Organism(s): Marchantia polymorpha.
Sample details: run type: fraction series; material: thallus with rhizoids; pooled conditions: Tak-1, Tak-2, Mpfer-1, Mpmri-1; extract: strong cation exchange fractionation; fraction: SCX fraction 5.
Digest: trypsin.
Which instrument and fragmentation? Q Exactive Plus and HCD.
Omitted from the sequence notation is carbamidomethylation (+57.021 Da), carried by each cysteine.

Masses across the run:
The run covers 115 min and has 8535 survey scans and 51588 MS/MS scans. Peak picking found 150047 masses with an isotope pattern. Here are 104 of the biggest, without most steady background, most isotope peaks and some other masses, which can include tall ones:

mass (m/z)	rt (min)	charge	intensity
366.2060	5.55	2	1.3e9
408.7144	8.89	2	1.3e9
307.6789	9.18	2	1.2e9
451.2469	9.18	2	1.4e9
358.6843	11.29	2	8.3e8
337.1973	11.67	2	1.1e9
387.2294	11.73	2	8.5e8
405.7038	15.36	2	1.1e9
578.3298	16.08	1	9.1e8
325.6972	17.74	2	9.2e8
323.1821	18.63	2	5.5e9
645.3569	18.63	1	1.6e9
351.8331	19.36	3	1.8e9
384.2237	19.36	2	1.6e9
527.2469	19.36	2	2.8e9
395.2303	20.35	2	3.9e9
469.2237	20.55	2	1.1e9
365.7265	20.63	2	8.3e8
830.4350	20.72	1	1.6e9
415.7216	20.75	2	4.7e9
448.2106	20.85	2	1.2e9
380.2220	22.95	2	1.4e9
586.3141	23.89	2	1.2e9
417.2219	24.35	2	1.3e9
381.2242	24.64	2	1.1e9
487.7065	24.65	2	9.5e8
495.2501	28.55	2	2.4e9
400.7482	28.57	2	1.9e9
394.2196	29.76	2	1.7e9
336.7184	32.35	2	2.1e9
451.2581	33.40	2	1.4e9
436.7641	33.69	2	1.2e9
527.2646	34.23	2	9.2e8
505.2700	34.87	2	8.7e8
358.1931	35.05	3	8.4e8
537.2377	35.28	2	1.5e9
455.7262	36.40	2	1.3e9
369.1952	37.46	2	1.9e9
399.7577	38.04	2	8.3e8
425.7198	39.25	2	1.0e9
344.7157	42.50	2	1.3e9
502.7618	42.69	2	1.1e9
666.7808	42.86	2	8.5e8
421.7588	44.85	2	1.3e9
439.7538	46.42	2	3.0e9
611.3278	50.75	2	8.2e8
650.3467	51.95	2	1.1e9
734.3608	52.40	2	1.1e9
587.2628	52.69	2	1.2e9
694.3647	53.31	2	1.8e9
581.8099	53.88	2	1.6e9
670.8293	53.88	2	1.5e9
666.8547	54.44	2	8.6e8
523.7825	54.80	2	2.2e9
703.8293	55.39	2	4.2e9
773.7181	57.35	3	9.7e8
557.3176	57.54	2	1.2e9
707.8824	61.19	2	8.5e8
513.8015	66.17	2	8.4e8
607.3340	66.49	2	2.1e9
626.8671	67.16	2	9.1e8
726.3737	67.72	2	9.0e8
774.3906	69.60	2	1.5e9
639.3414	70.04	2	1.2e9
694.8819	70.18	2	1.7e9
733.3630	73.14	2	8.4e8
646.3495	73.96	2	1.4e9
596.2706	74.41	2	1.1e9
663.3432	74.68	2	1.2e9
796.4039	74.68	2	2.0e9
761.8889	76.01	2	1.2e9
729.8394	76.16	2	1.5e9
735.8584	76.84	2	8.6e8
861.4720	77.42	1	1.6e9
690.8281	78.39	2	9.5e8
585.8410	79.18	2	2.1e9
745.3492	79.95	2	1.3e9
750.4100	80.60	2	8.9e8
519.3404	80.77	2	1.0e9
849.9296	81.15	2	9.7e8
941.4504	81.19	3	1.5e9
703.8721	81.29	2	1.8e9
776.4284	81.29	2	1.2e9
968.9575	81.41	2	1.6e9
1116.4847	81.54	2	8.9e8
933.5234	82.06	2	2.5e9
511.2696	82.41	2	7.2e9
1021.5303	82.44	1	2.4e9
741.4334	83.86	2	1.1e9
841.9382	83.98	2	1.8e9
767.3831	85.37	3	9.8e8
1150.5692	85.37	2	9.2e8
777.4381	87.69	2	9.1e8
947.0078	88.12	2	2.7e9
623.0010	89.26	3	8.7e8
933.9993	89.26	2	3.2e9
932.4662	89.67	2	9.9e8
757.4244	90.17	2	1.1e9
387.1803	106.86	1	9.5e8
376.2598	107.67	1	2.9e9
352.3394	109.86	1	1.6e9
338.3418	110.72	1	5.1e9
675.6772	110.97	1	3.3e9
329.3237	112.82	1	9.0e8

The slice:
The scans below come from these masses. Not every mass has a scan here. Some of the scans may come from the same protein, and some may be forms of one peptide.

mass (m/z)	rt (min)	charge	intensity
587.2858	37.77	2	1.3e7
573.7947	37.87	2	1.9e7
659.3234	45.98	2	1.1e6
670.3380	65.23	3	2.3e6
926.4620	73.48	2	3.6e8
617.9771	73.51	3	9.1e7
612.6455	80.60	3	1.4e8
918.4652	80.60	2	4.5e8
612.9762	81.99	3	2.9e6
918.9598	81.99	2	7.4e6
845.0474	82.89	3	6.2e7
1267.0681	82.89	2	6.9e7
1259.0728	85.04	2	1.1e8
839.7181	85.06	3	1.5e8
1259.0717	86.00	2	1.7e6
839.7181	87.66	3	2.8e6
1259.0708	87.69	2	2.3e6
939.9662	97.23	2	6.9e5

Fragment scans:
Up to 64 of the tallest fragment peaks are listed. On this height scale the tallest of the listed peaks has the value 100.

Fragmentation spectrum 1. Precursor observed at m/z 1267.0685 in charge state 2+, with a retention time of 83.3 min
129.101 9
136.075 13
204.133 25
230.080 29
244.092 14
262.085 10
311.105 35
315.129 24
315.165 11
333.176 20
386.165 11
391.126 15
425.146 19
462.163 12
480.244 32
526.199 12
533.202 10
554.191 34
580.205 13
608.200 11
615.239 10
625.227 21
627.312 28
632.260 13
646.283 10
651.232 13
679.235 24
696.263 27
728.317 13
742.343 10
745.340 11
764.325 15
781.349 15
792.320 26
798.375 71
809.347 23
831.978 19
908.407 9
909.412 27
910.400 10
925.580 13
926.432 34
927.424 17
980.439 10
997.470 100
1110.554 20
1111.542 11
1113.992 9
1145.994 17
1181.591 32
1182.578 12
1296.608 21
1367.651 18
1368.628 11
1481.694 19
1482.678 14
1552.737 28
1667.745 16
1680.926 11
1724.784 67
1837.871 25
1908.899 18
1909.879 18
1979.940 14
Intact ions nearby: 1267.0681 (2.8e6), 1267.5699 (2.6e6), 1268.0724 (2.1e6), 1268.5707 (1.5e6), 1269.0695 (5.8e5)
Annotation: 129.101 y(1)-H2O, 136.075 imm Y, 204.133 y(2), 244.092 internal-NE, 262.085 internal-M(+15.99)N, 311.105 b(2), 315.129 internal-NEA, 315.165 y(3)-H2O, 333.176 y(3), 386.165 internal-NEAA, 391.126 internal-M(+15.99)NE, 425.146 b(3), 462.163 internal-M(+15.99)NEA, 480.244 y(4), 554.191 b(4), 608.200 b(5)-NH3, 625.227 b(5), 627.312 y(5), 679.235 b(6)-NH3, 696.263 b(6), 781.349 y(7)-NH3, 792.320 b(7)-NH3, 798.375 y(7), 809.347 b(7), 909.412 y(8)-NH3, 926.432 y(8), 980.439 y(9)-NH3, 997.470 y(9), 1110.554 y(10), 1181.591 y(11), 1296.608 y(12), 1367.651 y(13), 1481.694 y(14), 1552.737 y(15), 1724.784 y(17), 1837.871 y(18), 1908.899 y(19), 1979.940 y(20)
Peptide candidates:
1. YM(+15.99)NEAALGDANADAIAQGNFFEGK - 99%

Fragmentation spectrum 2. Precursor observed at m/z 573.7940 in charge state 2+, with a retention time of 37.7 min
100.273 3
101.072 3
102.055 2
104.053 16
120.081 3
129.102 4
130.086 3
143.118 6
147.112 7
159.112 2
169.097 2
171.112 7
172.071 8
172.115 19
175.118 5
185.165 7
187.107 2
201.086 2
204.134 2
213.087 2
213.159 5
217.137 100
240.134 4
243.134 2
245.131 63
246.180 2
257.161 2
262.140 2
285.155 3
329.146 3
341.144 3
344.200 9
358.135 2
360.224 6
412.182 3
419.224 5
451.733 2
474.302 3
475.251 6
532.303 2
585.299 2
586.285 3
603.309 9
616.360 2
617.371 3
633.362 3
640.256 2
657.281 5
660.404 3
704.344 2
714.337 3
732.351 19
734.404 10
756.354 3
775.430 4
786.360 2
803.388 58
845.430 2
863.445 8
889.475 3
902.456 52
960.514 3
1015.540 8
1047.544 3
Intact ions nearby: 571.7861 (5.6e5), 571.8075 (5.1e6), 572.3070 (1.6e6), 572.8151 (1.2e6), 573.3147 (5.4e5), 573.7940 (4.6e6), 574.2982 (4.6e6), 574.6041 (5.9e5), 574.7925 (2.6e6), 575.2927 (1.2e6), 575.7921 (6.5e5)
Annotation: 101.072 imm Q, 102.055 imm E, 104.053 imm M, 129.102 y(1)-H2O, 130.086 y(1)-NH3, 143.118 internal-VA-CO, 147.112 y(1), 171.112 internal-VA, 185.165 internal-LV-CO, 201.086 internal-AE, 213.159 internal-LV, 217.137 a(2), 245.131 b(2), 246.180 y(2), 329.146 internal-AEQ, 344.200 b(3), 358.135 internal-QDN, 360.224 y(3), 451.733 y(8)^2, 475.251 y(4), 585.299 y(5)-H2O, 586.285 y(5)-NH3, 603.309 y(5), 714.337 y(6)-H2O, 732.351 y(6), 786.360 y(7)-NH3, 803.388 y(7), 902.456 y(8), 1015.540 y(9)
Peptide candidates:
1. MLVAEQDNVK - 99%

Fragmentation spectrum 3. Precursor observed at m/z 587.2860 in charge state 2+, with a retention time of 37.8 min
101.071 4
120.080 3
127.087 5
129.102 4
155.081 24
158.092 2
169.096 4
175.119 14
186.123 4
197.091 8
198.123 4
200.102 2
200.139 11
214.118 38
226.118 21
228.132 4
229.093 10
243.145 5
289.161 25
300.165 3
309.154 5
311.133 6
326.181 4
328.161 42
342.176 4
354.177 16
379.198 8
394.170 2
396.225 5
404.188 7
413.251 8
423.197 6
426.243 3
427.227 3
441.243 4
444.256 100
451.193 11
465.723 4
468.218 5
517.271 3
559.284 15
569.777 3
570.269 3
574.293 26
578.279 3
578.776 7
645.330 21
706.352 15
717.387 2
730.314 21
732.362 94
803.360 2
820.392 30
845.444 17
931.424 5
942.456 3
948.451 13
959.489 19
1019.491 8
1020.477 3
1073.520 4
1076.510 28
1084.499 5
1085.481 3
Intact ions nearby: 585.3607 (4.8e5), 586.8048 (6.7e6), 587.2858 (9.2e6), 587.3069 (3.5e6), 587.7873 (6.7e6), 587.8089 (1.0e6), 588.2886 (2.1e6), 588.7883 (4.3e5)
Annotation: 101.071 imm Q, 120.080 imm F, 127.087 a(2), 155.081 b(2), 158.092 y(1)-NH3, 175.119 y(1), 198.123 a(3), 200.102 internal-AQ, 226.118 b(3), 326.181 a(4), 354.177 b(4), 426.243 y(4)-H2O, 427.227 y(4)-NH3, 444.256 y(4), 451.193 b(5)-NH3, 465.723 y(8)-H2O^2, 468.218 b(5), 559.284 y(5), 578.279 precursor-H2O^2, 578.776 precursor-NH3^2, 706.352 y(6), 730.314 b(7), 803.360 y(7)-NH3, 820.392 y(7), 931.424 y(8)-NH3, 948.451 y(8), 1019.491 y(9), 1076.510 y(10)
Peptide candidates:
1. PGAQNFDPTAR - 99%

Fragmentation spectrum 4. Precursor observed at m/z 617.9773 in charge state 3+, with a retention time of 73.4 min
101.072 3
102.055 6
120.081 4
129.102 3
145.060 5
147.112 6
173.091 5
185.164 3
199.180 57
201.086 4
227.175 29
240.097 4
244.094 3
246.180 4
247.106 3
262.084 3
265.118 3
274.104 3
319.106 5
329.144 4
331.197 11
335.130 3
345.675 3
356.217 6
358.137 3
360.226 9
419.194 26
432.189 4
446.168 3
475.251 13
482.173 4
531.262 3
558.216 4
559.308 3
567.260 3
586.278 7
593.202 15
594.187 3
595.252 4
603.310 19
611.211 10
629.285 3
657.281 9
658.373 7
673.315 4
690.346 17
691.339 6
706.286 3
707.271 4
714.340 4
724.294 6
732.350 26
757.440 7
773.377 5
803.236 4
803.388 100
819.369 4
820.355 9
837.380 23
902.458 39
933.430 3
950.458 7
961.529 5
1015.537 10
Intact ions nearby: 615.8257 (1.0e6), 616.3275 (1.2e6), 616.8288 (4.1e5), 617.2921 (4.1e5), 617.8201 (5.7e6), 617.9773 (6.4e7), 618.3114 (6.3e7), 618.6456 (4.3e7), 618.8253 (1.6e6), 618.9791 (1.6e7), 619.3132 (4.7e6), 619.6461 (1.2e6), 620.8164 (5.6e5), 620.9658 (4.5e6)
Relative to scan 2, this peptide measures about 705.34 Da heavier. Shared peaks include that scan's y(2), y(3), y(4), y(5), y(6), y(7), y(8) and y(9). Moved by the same mass: scan 2's b(2) to 950.458 (b(8) here).
Annotation: 101.072 imm Q, 102.055 imm E, 129.102 y(1)-H2O, 147.112 y(1), 173.091 internal-AE-CO, 199.180 a(2), 201.086 internal-AE, 227.175 b(2), 244.094 internal-QD, 246.180 y(2), 262.084 internal-NM(+15.99), 319.106 internal-GNM(+15.99), 329.144 internal-AEQ, 356.217 b(3), 358.137 internal-QDN, 360.226 y(3), 432.189 internal-GNM(+15.99)L, 475.251 y(4), 482.173 internal-YGNM(+15.99), 586.278 y(5)-NH3, 603.310 y(5), 673.315 b(6)-NH3, 690.346 b(6), 714.340 y(6)-H2O, 732.350 y(6), 773.377 b(7)-CH4SO, 803.388 y(7), 819.369 b(7)-H2O, 820.355 b(7)-NH3, 837.380 b(7), 902.458 y(8), 933.430 b(8)-NH3, 950.458 b(8), 1015.537 y(9)
Peptide candidates:
1. LLEYGNM(+15.99)LVAEQDNVK - 99%

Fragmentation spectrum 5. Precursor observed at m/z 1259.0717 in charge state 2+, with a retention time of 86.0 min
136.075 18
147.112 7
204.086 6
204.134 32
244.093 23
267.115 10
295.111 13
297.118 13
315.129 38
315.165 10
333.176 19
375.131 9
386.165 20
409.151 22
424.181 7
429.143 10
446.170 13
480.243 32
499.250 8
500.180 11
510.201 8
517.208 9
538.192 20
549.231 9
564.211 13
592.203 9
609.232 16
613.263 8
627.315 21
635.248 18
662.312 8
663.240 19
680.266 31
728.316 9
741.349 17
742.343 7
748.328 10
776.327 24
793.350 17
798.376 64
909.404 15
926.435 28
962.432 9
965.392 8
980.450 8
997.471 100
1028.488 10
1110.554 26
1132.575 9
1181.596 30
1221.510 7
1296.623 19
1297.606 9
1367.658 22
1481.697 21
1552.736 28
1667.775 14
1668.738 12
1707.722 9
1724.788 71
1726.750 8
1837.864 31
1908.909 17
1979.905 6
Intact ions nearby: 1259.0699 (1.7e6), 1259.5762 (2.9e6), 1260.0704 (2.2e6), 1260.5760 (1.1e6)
Compared with scan 1, this peptide measures about 15.99 Da lighter. Recurring here: scan 1's y(11), y(12), y(13), y(14), y(15), y(17), y(18) and y(19). Shifted by that mass: that scan's b(2) to 295.111, b(3) to 409.151, b(4) to 538.192, b(5) to 609.232, b(6) to 680.266.
Annotation: 136.075 imm Y, 147.112 y(1), 204.134 y(2), 244.093 internal-NE, 267.115 a(2), 295.111 b(2), 297.118 internal-NEA-H2O, 315.129 internal-NEA, 315.165 y(3)-H2O, 333.176 y(3), 375.131 internal-MNE, 386.165 internal-NEAA, 409.151 b(3), 446.170 internal-MNEA, 480.243 y(4), 510.201 a(4), 538.192 b(4), 592.203 b(5)-NH3, 609.232 b(5), 627.315 y(5), 663.240 b(6)-NH3, 680.266 b(6), 741.349 y(6), 776.327 b(7)-NH3, 793.350 b(7), 798.376 y(7), 909.404 y(8)-NH3, 926.435 y(8), 965.392 b(9), 980.450 y(9)-NH3, 997.471 y(9), 1110.554 y(10), 1181.596 y(11), 1221.510 b(12), 1296.623 y(12), 1367.658 y(13), 1481.697 y(14), 1552.736 y(15), 1667.775 y(16), 1724.788 y(17), 1837.864 y(18), 1908.909 y(19)
Peptide candidates:
1. YMNEAALGDANADAIAQGNFFEGK - 99%

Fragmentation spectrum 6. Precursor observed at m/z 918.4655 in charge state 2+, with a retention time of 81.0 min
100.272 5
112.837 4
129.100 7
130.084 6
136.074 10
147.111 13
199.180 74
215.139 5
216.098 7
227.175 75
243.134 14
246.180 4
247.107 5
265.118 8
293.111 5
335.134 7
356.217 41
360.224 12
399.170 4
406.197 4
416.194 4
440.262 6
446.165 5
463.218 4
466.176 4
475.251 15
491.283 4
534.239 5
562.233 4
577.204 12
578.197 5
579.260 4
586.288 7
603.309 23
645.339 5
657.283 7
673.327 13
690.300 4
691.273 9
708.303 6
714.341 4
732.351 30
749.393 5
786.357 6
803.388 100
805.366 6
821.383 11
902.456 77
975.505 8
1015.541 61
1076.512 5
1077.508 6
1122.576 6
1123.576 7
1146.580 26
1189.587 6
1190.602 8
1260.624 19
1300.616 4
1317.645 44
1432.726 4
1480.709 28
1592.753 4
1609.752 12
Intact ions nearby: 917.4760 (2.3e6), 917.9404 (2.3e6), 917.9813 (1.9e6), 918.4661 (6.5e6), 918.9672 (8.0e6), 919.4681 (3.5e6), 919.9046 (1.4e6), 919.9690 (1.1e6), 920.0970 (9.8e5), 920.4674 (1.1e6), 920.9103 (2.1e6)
Compared with scan 4, this peptide measures about 15.99 Da lighter. Recurring here: that scan's y(2), y(3), y(4), y(5), y(6), y(7), y(8) and y(9). Shifted by that mass: that scan's b(7) to 821.383.
Annotation: 130.084 y(1)-NH3, 136.074 imm Y, 147.111 y(1), 199.180 a(2), 215.139 internal-LE-CO, 227.175 b(2), 243.134 internal-LE, 246.180 y(2), 265.118 internal-EY-CO, 293.111 internal-EY, 335.134 internal-YGN, 356.217 b(3), 360.224 y(3), 406.197 internal-LEY, 416.194 internal-GNML, 463.218 internal-LEYG, 466.176 internal-YGNM, 475.251 y(4), 586.288 y(5)-NH3, 603.309 y(5), 714.341 y(6)-H2O, 732.351 y(6), 786.357 y(7)-NH3, 803.388 y(7), 821.383 b(7), 902.456 y(8), 1015.541 y(9), 1146.580 y(10), 1260.624 y(11), 1300.616 y(12)-NH3, 1317.645 y(12), 1480.709 y(13), 1609.752 y(14)
Peptide candidates:
1. LLEYGNMLVAEQDNVK - 99%

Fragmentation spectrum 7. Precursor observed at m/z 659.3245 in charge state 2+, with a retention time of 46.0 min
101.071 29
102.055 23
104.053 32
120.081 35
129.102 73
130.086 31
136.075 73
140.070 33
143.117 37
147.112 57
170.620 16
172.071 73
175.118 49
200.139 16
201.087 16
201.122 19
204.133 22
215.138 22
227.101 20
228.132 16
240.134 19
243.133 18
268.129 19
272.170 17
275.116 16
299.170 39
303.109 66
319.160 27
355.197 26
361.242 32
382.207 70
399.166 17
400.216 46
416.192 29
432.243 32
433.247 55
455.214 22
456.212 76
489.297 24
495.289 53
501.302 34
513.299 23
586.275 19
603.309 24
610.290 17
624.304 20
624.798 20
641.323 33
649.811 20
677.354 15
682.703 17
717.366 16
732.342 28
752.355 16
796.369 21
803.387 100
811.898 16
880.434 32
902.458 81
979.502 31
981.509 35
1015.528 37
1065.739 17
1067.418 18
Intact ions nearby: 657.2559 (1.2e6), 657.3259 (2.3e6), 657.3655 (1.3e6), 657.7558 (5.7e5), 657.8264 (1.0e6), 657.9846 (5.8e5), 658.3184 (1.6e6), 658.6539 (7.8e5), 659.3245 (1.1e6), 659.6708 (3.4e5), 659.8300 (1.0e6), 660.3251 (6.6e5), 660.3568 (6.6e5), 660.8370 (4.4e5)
Against scan 2, the neutral mass is about 171.06 Da heavier. Shared peaks include scan 2's y(1), y(5), y(6), y(7), y(8) and y(9). Moved by the same mass: scan 2's b(2) to 416.192 (b(4) here).
Annotation: 101.071 imm Q, 102.055 imm E, 104.053 imm M, 129.102 y(1)-H2O, 130.086 y(1)-NH3, 147.112 y(1), 172.071 b(2), 275.116 a(3), 303.109 b(3), 399.166 b(4)-NH3, 416.192 b(4), 586.275 y(5)-NH3, 603.309 y(5), 732.342 y(6), 803.387 y(7), 902.458 y(8), 1015.528 y(9)
Peptide candidates:
1. GNMLVAEQDNVK - 99%

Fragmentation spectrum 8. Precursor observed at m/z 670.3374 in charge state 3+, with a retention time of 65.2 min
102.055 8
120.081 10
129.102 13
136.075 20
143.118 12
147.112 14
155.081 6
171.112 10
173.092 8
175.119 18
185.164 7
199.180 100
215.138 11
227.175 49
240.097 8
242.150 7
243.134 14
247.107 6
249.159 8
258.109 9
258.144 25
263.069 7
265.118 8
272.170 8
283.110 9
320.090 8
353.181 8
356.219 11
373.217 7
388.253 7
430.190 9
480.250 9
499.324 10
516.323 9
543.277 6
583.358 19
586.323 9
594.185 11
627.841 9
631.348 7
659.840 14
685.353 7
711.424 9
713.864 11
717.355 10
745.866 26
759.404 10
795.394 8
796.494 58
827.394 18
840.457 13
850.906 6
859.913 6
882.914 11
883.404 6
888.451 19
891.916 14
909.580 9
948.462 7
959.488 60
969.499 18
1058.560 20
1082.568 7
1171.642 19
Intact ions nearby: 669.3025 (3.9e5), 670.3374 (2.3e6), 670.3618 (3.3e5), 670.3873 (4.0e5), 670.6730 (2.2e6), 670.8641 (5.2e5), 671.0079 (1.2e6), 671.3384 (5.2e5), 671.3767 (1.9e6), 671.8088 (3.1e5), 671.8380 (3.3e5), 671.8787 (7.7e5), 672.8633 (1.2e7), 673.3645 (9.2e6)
Annotation: 102.055 imm E, 136.075 imm Y, 143.118 internal-VA-CO, 171.112 internal-VA, 175.119 y(1), 199.180 a(2), 215.138 internal-LE-CO, 227.175 b(2), 240.097 internal-EQ-H2O, 243.134 internal-LE, 258.109 internal-EQ, 263.069 internal-N(+0.98)M(+15.99), 320.090 internal-GN(+0.98)M(+15.99), 356.219 b(3), 480.250 y(8)^2, 516.323 y(4), 586.323 y(10)^2, 627.841 y(11)-CH4SO^2, 631.348 y(5), 659.840 y(11)^2, 685.353 y(12)-CH4SO^2, 713.864 y(13)-CH4SO^2, 717.355 y(12)^2, 745.866 y(13)^2, 759.404 y(6), 795.394 y(14)-CH4SO^2, 827.394 y(14)^2, 859.913 y(15)-CH4SO^2, 882.914 y(15)-H2O^2, 883.404 y(15)-NH3^2, 888.451 y(7), 891.916 y(15)^2, 948.462 y(16)^2, 959.488 y(8), 1058.560 y(9), 1171.642 y(10)
Peptide candidates:
1. LLEYGN(+0.98)M(+15.99)LVAEQDNVKR - 99%

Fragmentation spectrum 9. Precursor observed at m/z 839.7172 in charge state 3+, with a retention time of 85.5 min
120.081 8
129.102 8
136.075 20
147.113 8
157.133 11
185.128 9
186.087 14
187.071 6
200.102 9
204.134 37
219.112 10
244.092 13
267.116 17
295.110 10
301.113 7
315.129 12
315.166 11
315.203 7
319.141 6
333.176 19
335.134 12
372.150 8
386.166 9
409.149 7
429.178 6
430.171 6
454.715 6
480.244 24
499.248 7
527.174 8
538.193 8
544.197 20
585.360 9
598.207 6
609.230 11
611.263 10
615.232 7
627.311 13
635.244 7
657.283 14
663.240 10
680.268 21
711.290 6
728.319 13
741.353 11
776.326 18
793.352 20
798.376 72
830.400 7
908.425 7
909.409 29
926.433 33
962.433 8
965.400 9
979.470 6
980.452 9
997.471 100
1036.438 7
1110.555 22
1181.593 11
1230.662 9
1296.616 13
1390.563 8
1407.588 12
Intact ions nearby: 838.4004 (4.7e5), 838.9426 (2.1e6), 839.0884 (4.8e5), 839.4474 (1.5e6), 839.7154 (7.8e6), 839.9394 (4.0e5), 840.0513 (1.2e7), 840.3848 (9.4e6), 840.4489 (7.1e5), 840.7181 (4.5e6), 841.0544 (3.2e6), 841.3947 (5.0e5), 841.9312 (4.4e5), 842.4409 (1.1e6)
Same neutral mass as scan 5, in a different charge state. Recurring here: that scan's y(5), y(6), y(7), y(8), y(9), y(10), y(11) and y(12).
Annotation: 120.081 imm F, 129.102 y(1)-H2O, 136.075 imm Y, 147.113 y(1), 157.133 internal-AL-CO, 185.128 internal-AL, 186.087 internal-AN, 187.071 internal-DA, 200.102 internal-AQ, 204.134 y(2), 244.092 internal-NE, 267.116 a(2), 295.110 b(2), 301.113 internal-DAN, 315.129 internal-NEA, 315.166 y(3)-H2O, 319.141 internal-GNF, 333.176 y(3), 372.150 internal-DANA, 386.166 internal-NEAA, 409.149 b(3), 454.715 y(8)-H2O^2, 480.244 y(4), 538.193 b(4), 609.230 b(5), 627.311 y(5), 663.240 b(6)-NH3, 680.268 b(6), 741.353 y(6), 776.326 b(7)-NH3, 793.352 b(7), 798.376 y(7), 908.425 y(8)-H2O, 909.409 y(8)-NH3, 926.433 y(8), 965.400 b(9), 980.452 y(9)-NH3, 997.471 y(9), 1036.438 b(10), 1110.555 y(10), 1181.593 y(11), 1296.616 y(12), 1390.563 b(14)-NH3, 1407.588 b(14)
Peptide candidates:
1. YMNEAALGDANADAIAQGNFFEGK - 99%

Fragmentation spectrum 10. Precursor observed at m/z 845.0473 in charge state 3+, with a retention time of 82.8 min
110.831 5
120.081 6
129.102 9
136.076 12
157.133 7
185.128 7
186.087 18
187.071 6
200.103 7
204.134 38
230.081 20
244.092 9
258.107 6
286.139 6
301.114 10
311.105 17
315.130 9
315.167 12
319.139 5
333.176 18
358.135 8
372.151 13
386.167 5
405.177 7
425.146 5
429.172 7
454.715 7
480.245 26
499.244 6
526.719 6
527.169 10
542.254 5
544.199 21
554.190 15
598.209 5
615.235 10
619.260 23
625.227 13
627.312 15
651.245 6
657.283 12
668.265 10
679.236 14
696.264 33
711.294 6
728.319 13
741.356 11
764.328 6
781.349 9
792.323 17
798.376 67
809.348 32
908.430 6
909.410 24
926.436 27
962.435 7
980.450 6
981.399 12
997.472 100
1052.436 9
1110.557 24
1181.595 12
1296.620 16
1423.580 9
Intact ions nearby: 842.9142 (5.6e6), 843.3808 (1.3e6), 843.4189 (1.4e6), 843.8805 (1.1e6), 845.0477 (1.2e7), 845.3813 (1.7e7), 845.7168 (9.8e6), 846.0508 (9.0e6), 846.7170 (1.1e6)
Same neutral mass as scan 1, in a different charge state. Shared peaks include that scan's y(4), y(5), y(7), y(8), y(9), y(10), y(11) and y(12).
Annotation: 120.081 imm F, 129.102 y(1)-H2O, 136.076 imm Y, 157.133 internal-AL-CO, 185.128 internal-AL, 186.087 internal-AN, 187.071 internal-DA, 200.103 internal-AQ, 204.134 y(2), 244.092 internal-NE, 258.107 internal-ADA, 286.139 internal-LGD, 301.114 internal-DAN, 311.105 b(2), 315.130 internal-NEA, 315.167 y(3)-H2O, 319.139 internal-GNF, 333.176 y(3), 358.135 internal-GDAN, 372.151 internal-DANA, 386.167 internal-NEAA, 425.146 b(3), 454.715 y(8)-H2O^2, 480.245 y(4), 499.244 y(9)^2, 554.190 b(4), 625.227 b(5), 627.312 y(5), 668.265 a(6), 679.236 b(6)-NH3, 696.264 b(6), 741.356 y(6), 781.349 y(7)-NH3, 792.323 b(7)-NH3, 798.376 y(7), 809.348 b(7), 908.430 y(8)-H2O, 909.410 y(8)-NH3, 926.436 y(8), 980.450 y(9)-NH3, 981.399 b(9), 997.472 y(9), 1052.436 b(10), 1110.557 y(10), 1181.595 y(11), 1296.620 y(12), 1423.580 b(14)
Peptide candidates:
1. YM(+15.99)NEAALGDANADAIAQGNFFEGK - 99%

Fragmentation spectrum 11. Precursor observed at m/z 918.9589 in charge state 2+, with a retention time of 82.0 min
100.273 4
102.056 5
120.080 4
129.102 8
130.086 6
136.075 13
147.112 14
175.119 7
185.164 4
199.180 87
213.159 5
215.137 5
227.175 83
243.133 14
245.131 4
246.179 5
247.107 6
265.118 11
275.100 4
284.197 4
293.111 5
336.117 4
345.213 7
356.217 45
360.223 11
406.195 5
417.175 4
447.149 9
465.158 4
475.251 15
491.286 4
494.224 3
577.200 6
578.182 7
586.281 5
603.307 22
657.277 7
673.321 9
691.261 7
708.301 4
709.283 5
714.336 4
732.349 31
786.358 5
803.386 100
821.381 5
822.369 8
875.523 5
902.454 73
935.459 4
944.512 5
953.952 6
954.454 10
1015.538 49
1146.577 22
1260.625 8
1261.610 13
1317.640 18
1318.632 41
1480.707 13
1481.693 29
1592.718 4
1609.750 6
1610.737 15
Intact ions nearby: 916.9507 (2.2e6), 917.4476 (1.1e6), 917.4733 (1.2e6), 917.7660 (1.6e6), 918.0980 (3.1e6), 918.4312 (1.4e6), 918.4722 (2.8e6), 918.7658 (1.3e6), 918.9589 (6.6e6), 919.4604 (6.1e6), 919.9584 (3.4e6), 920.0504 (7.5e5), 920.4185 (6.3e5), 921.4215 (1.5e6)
Relative to scan 6, this peptide measures about 0.99 Da heavier. Recurring here: that scan's y(3), y(4), y(5), y(6), y(7), y(8), y(9) and y(10). Shifted by that mass: that scan's b(7) to 822.369, y(11) to 1261.610, y(12) to 1318.632, y(13) to 1481.693, y(14) to 1610.737.
Annotation: 102.056 imm E, 129.102 y(1)-H2O, 130.086 y(1)-NH3, 136.075 imm Y, 147.112 y(1), 185.164 internal-LV-CO, 199.180 a(2), 213.159 internal-LV, 215.137 internal-LE-CO, 227.175 b(2), 243.133 internal-LE, 245.131 internal-ML, 246.179 y(2), 265.118 internal-EY-CO, 275.100 internal-EY-H2O, 284.197 internal-LVA, 293.111 internal-EY, 336.117 internal-YGN(+0.98), 356.217 b(3), 360.223 y(3), 406.195 internal-LEY, 417.175 internal-GN(+0.98)ML, 465.158 internal-EYGN(+0.98), 475.251 y(4), 586.281 y(5)-NH3, 603.307 y(5), 673.321 b(6)-H2O, 714.336 y(6)-H2O, 732.349 y(6), 786.358 y(7)-NH3, 803.386 y(7), 822.369 b(7), 902.454 y(8), 935.459 b(8), 1015.538 y(9), 1146.577 y(10), 1261.610 y(11), 1318.632 y(12), 1481.693 y(13), 1592.718 y(14)-H2O, 1610.737 y(14)
Peptide candidates:
1. LLEYGN(+0.98)MLVAEQDNVK - 98%

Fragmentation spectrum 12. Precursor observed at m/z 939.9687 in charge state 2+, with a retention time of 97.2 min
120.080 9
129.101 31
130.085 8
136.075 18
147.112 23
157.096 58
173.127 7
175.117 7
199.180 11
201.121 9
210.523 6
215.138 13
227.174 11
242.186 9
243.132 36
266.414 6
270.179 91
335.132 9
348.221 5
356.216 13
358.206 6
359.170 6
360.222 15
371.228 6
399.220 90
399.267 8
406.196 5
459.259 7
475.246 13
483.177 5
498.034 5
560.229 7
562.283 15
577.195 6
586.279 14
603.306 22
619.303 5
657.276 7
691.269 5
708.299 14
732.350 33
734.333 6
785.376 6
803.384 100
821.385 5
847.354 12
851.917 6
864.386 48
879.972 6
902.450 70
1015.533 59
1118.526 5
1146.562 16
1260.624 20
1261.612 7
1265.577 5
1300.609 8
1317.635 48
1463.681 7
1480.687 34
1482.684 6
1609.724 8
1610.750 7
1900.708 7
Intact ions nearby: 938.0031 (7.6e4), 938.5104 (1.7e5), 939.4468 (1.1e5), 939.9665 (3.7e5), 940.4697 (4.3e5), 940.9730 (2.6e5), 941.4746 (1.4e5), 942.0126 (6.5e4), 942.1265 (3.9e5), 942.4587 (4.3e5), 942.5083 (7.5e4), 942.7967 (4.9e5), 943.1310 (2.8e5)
Compared with scan 6, the neutral mass is about 43.01 Da heavier. The peaks in common include that scan's y(7), y(8), y(9), y(10), y(11), y(12), y(13) and y(14). Shifted by that mass: that scan's b(2) to 270.179, b(3) to 399.220, b(7) to 864.386.
Annotation: 129.101 a(1), 130.085 y(1)-NH3, 136.075 imm Y, 147.112 y(1), 157.096 b(1), 215.138 internal-LE-CO, 242.186 a(2), 243.132 internal-LE, 270.179 b(2), 335.132 internal-YGN, 359.170 internal-NML, 360.222 y(3), 371.228 a(3), 399.220 b(3), 406.196 internal-LEY, 475.246 y(4), 562.283 b(4), 586.279 y(5)-NH3, 603.306 y(5), 619.303 b(5), 732.350 y(6), 785.376 y(7)-H2O, 803.384 y(7), 847.354 b(7)-NH3, 864.386 b(7), 902.450 y(8), 1015.533 y(9), 1146.562 y(10), 1260.624 y(11), 1300.609 y(12)-NH3, 1317.635 y(12), 1463.681 y(13)-NH3, 1480.687 y(13), 1609.724 y(14)
Peptide candidates:
1. (+43.01)-LLEYGNMLVAEQDNVK - 85%

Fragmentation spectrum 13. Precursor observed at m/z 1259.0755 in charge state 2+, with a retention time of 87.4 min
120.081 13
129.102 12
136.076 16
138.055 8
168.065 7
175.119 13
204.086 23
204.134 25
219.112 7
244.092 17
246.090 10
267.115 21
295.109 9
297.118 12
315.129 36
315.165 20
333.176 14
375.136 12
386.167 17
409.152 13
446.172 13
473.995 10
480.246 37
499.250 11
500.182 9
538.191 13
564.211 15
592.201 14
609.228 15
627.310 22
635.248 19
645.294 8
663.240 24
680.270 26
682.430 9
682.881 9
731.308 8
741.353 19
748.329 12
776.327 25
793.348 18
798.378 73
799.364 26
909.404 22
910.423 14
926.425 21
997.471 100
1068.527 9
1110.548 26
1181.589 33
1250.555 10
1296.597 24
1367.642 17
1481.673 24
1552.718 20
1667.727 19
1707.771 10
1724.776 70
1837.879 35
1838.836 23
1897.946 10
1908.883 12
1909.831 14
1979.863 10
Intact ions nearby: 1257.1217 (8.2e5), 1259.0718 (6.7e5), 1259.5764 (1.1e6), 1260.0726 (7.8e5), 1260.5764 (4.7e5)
Same neutral mass as scan 9, at another charge, but 2 min later. Recurring here: scan 9's y(5), y(6), y(7), y(8), y(9), y(10), y(11) and y(12).
Annotation: 120.081 imm F, 129.102 y(1)-H2O, 136.076 imm Y, 204.134 y(2), 244.092 internal-NE, 246.090 internal-MN, 267.115 a(2), 295.109 b(2), 297.118 internal-NEA-H2O, 315.129 internal-NEA, 315.165 y(3)-H2O, 333.176 y(3), 386.167 internal-NEAA, 409.152 b(3), 480.246 y(4), 538.191 b(4), 592.201 b(5)-NH3, 609.228 b(5), 627.310 y(5), 663.240 b(6)-NH3, 680.270 b(6), 741.353 y(6), 776.327 b(7)-NH3, 793.348 b(7), 798.378 y(7), 909.404 y(8)-NH3, 910.423 y(18)-H2O^2, 926.425 y(8), 997.471 y(9), 1110.548 y(10), 1181.589 y(11), 1250.555 precursor-NH3^2, 1296.597 y(12), 1367.642 y(13), 1481.673 y(14), 1552.718 y(15), 1667.727 y(16), 1707.771 y(17)-NH3, 1724.776 y(17), 1837.879 y(18), 1908.883 y(19)
Peptide candidates:
1. YMNEAALGDANADAIAQGNFFEGK - 99%

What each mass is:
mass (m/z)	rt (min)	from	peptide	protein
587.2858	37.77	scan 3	PGAQNFDPTAR	Ribulose bisphosphate carboxylase/oxygenase activase, chloroplastic (A0A176WIP6)
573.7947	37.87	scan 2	MLVAEQDNVK	Ribulose bisphosphate carboxylase/oxygenase activase, chloroplastic (A0A176WIP6)
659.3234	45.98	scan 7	GNMLVAEQDNVK	Ribulose bisphosphate carboxylase/oxygenase activase, chloroplastic (A0A176WIP6)
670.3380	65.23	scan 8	LLEYGN(+0.98)M(+15.99)LVAEQDNVKR	Ribulose bisphosphate carboxylase/oxygenase activase, chloroplastic (A0A176WIP6)
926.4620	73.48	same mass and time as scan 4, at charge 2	LLEYGNM(+15.99)LVAEQDNVK	Ribulose bisphosphate carboxylase/oxygenase activase, chloroplastic (A0A176WIP6)
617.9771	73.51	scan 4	LLEYGNM(+15.99)LVAEQDNVK	Ribulose bisphosphate carboxylase/oxygenase activase, chloroplastic (A0A176WIP6)
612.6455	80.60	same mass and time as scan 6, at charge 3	LLEYGNMLVAEQDNVK	Ribulose bisphosphate carboxylase/oxygenase activase, chloroplastic (A0A176WIP6)
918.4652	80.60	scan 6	LLEYGNMLVAEQDNVK	Ribulose bisphosphate carboxylase/oxygenase activase, chloroplastic (A0A176WIP6)
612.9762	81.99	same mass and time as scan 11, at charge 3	LLEYGN(+0.98)MLVAEQDNVK	Ribulose bisphosphate carboxylase/oxygenase activase, chloroplastic (A0A176WIP6)
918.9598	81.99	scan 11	LLEYGN(+0.98)MLVAEQDNVK	Ribulose bisphosphate carboxylase/oxygenase activase, chloroplastic (A0A176WIP6)
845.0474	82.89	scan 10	YM(+15.99)NEAALGDANADAIAQGNFFEGK	Ribulose bisphosphate carboxylase/oxygenase activase, chloroplastic (A0A176WIP6)
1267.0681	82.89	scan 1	YM(+15.99)NEAALGDANADAIAQGNFFEGK	Ribulose bisphosphate carboxylase/oxygenase activase, chloroplastic (A0A176WIP6)
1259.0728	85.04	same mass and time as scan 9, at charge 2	YMNEAALGDANADAIAQGNFFEGK	Ribulose bisphosphate carboxylase/oxygenase activase, chloroplastic (A0A176WIP6)
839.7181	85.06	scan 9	YMNEAALGDANADAIAQGNFFEGK	Ribulose bisphosphate carboxylase/oxygenase activase, chloroplastic (A0A176WIP6)
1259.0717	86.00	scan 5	YMNEAALGDANADAIAQGNFFEGK	Ribulose bisphosphate carboxylase/oxygenase activase, chloroplastic (A0A176WIP6)
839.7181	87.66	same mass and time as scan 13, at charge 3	YMNEAALGDANADAIAQGNFFEGK	Ribulose bisphosphate carboxylase/oxygenase activase, chloroplastic (A0A176WIP6)
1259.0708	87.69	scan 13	YMNEAALGDANADAIAQGNFFEGK	Ribulose bisphosphate carboxylase/oxygenase activase, chloroplastic (A0A176WIP6)
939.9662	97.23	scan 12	(+43.01)-LLEYGNMLVAEQDNVK	Ribulose bisphosphate carboxylase/oxygenase activase, chloroplastic (A0A176WIP6)

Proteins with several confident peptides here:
- Scans 1, 2, 3, 4, 5, 6, 7, 8, 9, 10, 11, 12 and 13: 6 peptides of Ribulose bisphosphate carboxylase/oxygenase activase, chloroplastic (AXG93_3242s1460, A0A176WIP6). These scans cover residues 394-410, 417-440 and 456-466 of its 479 residues.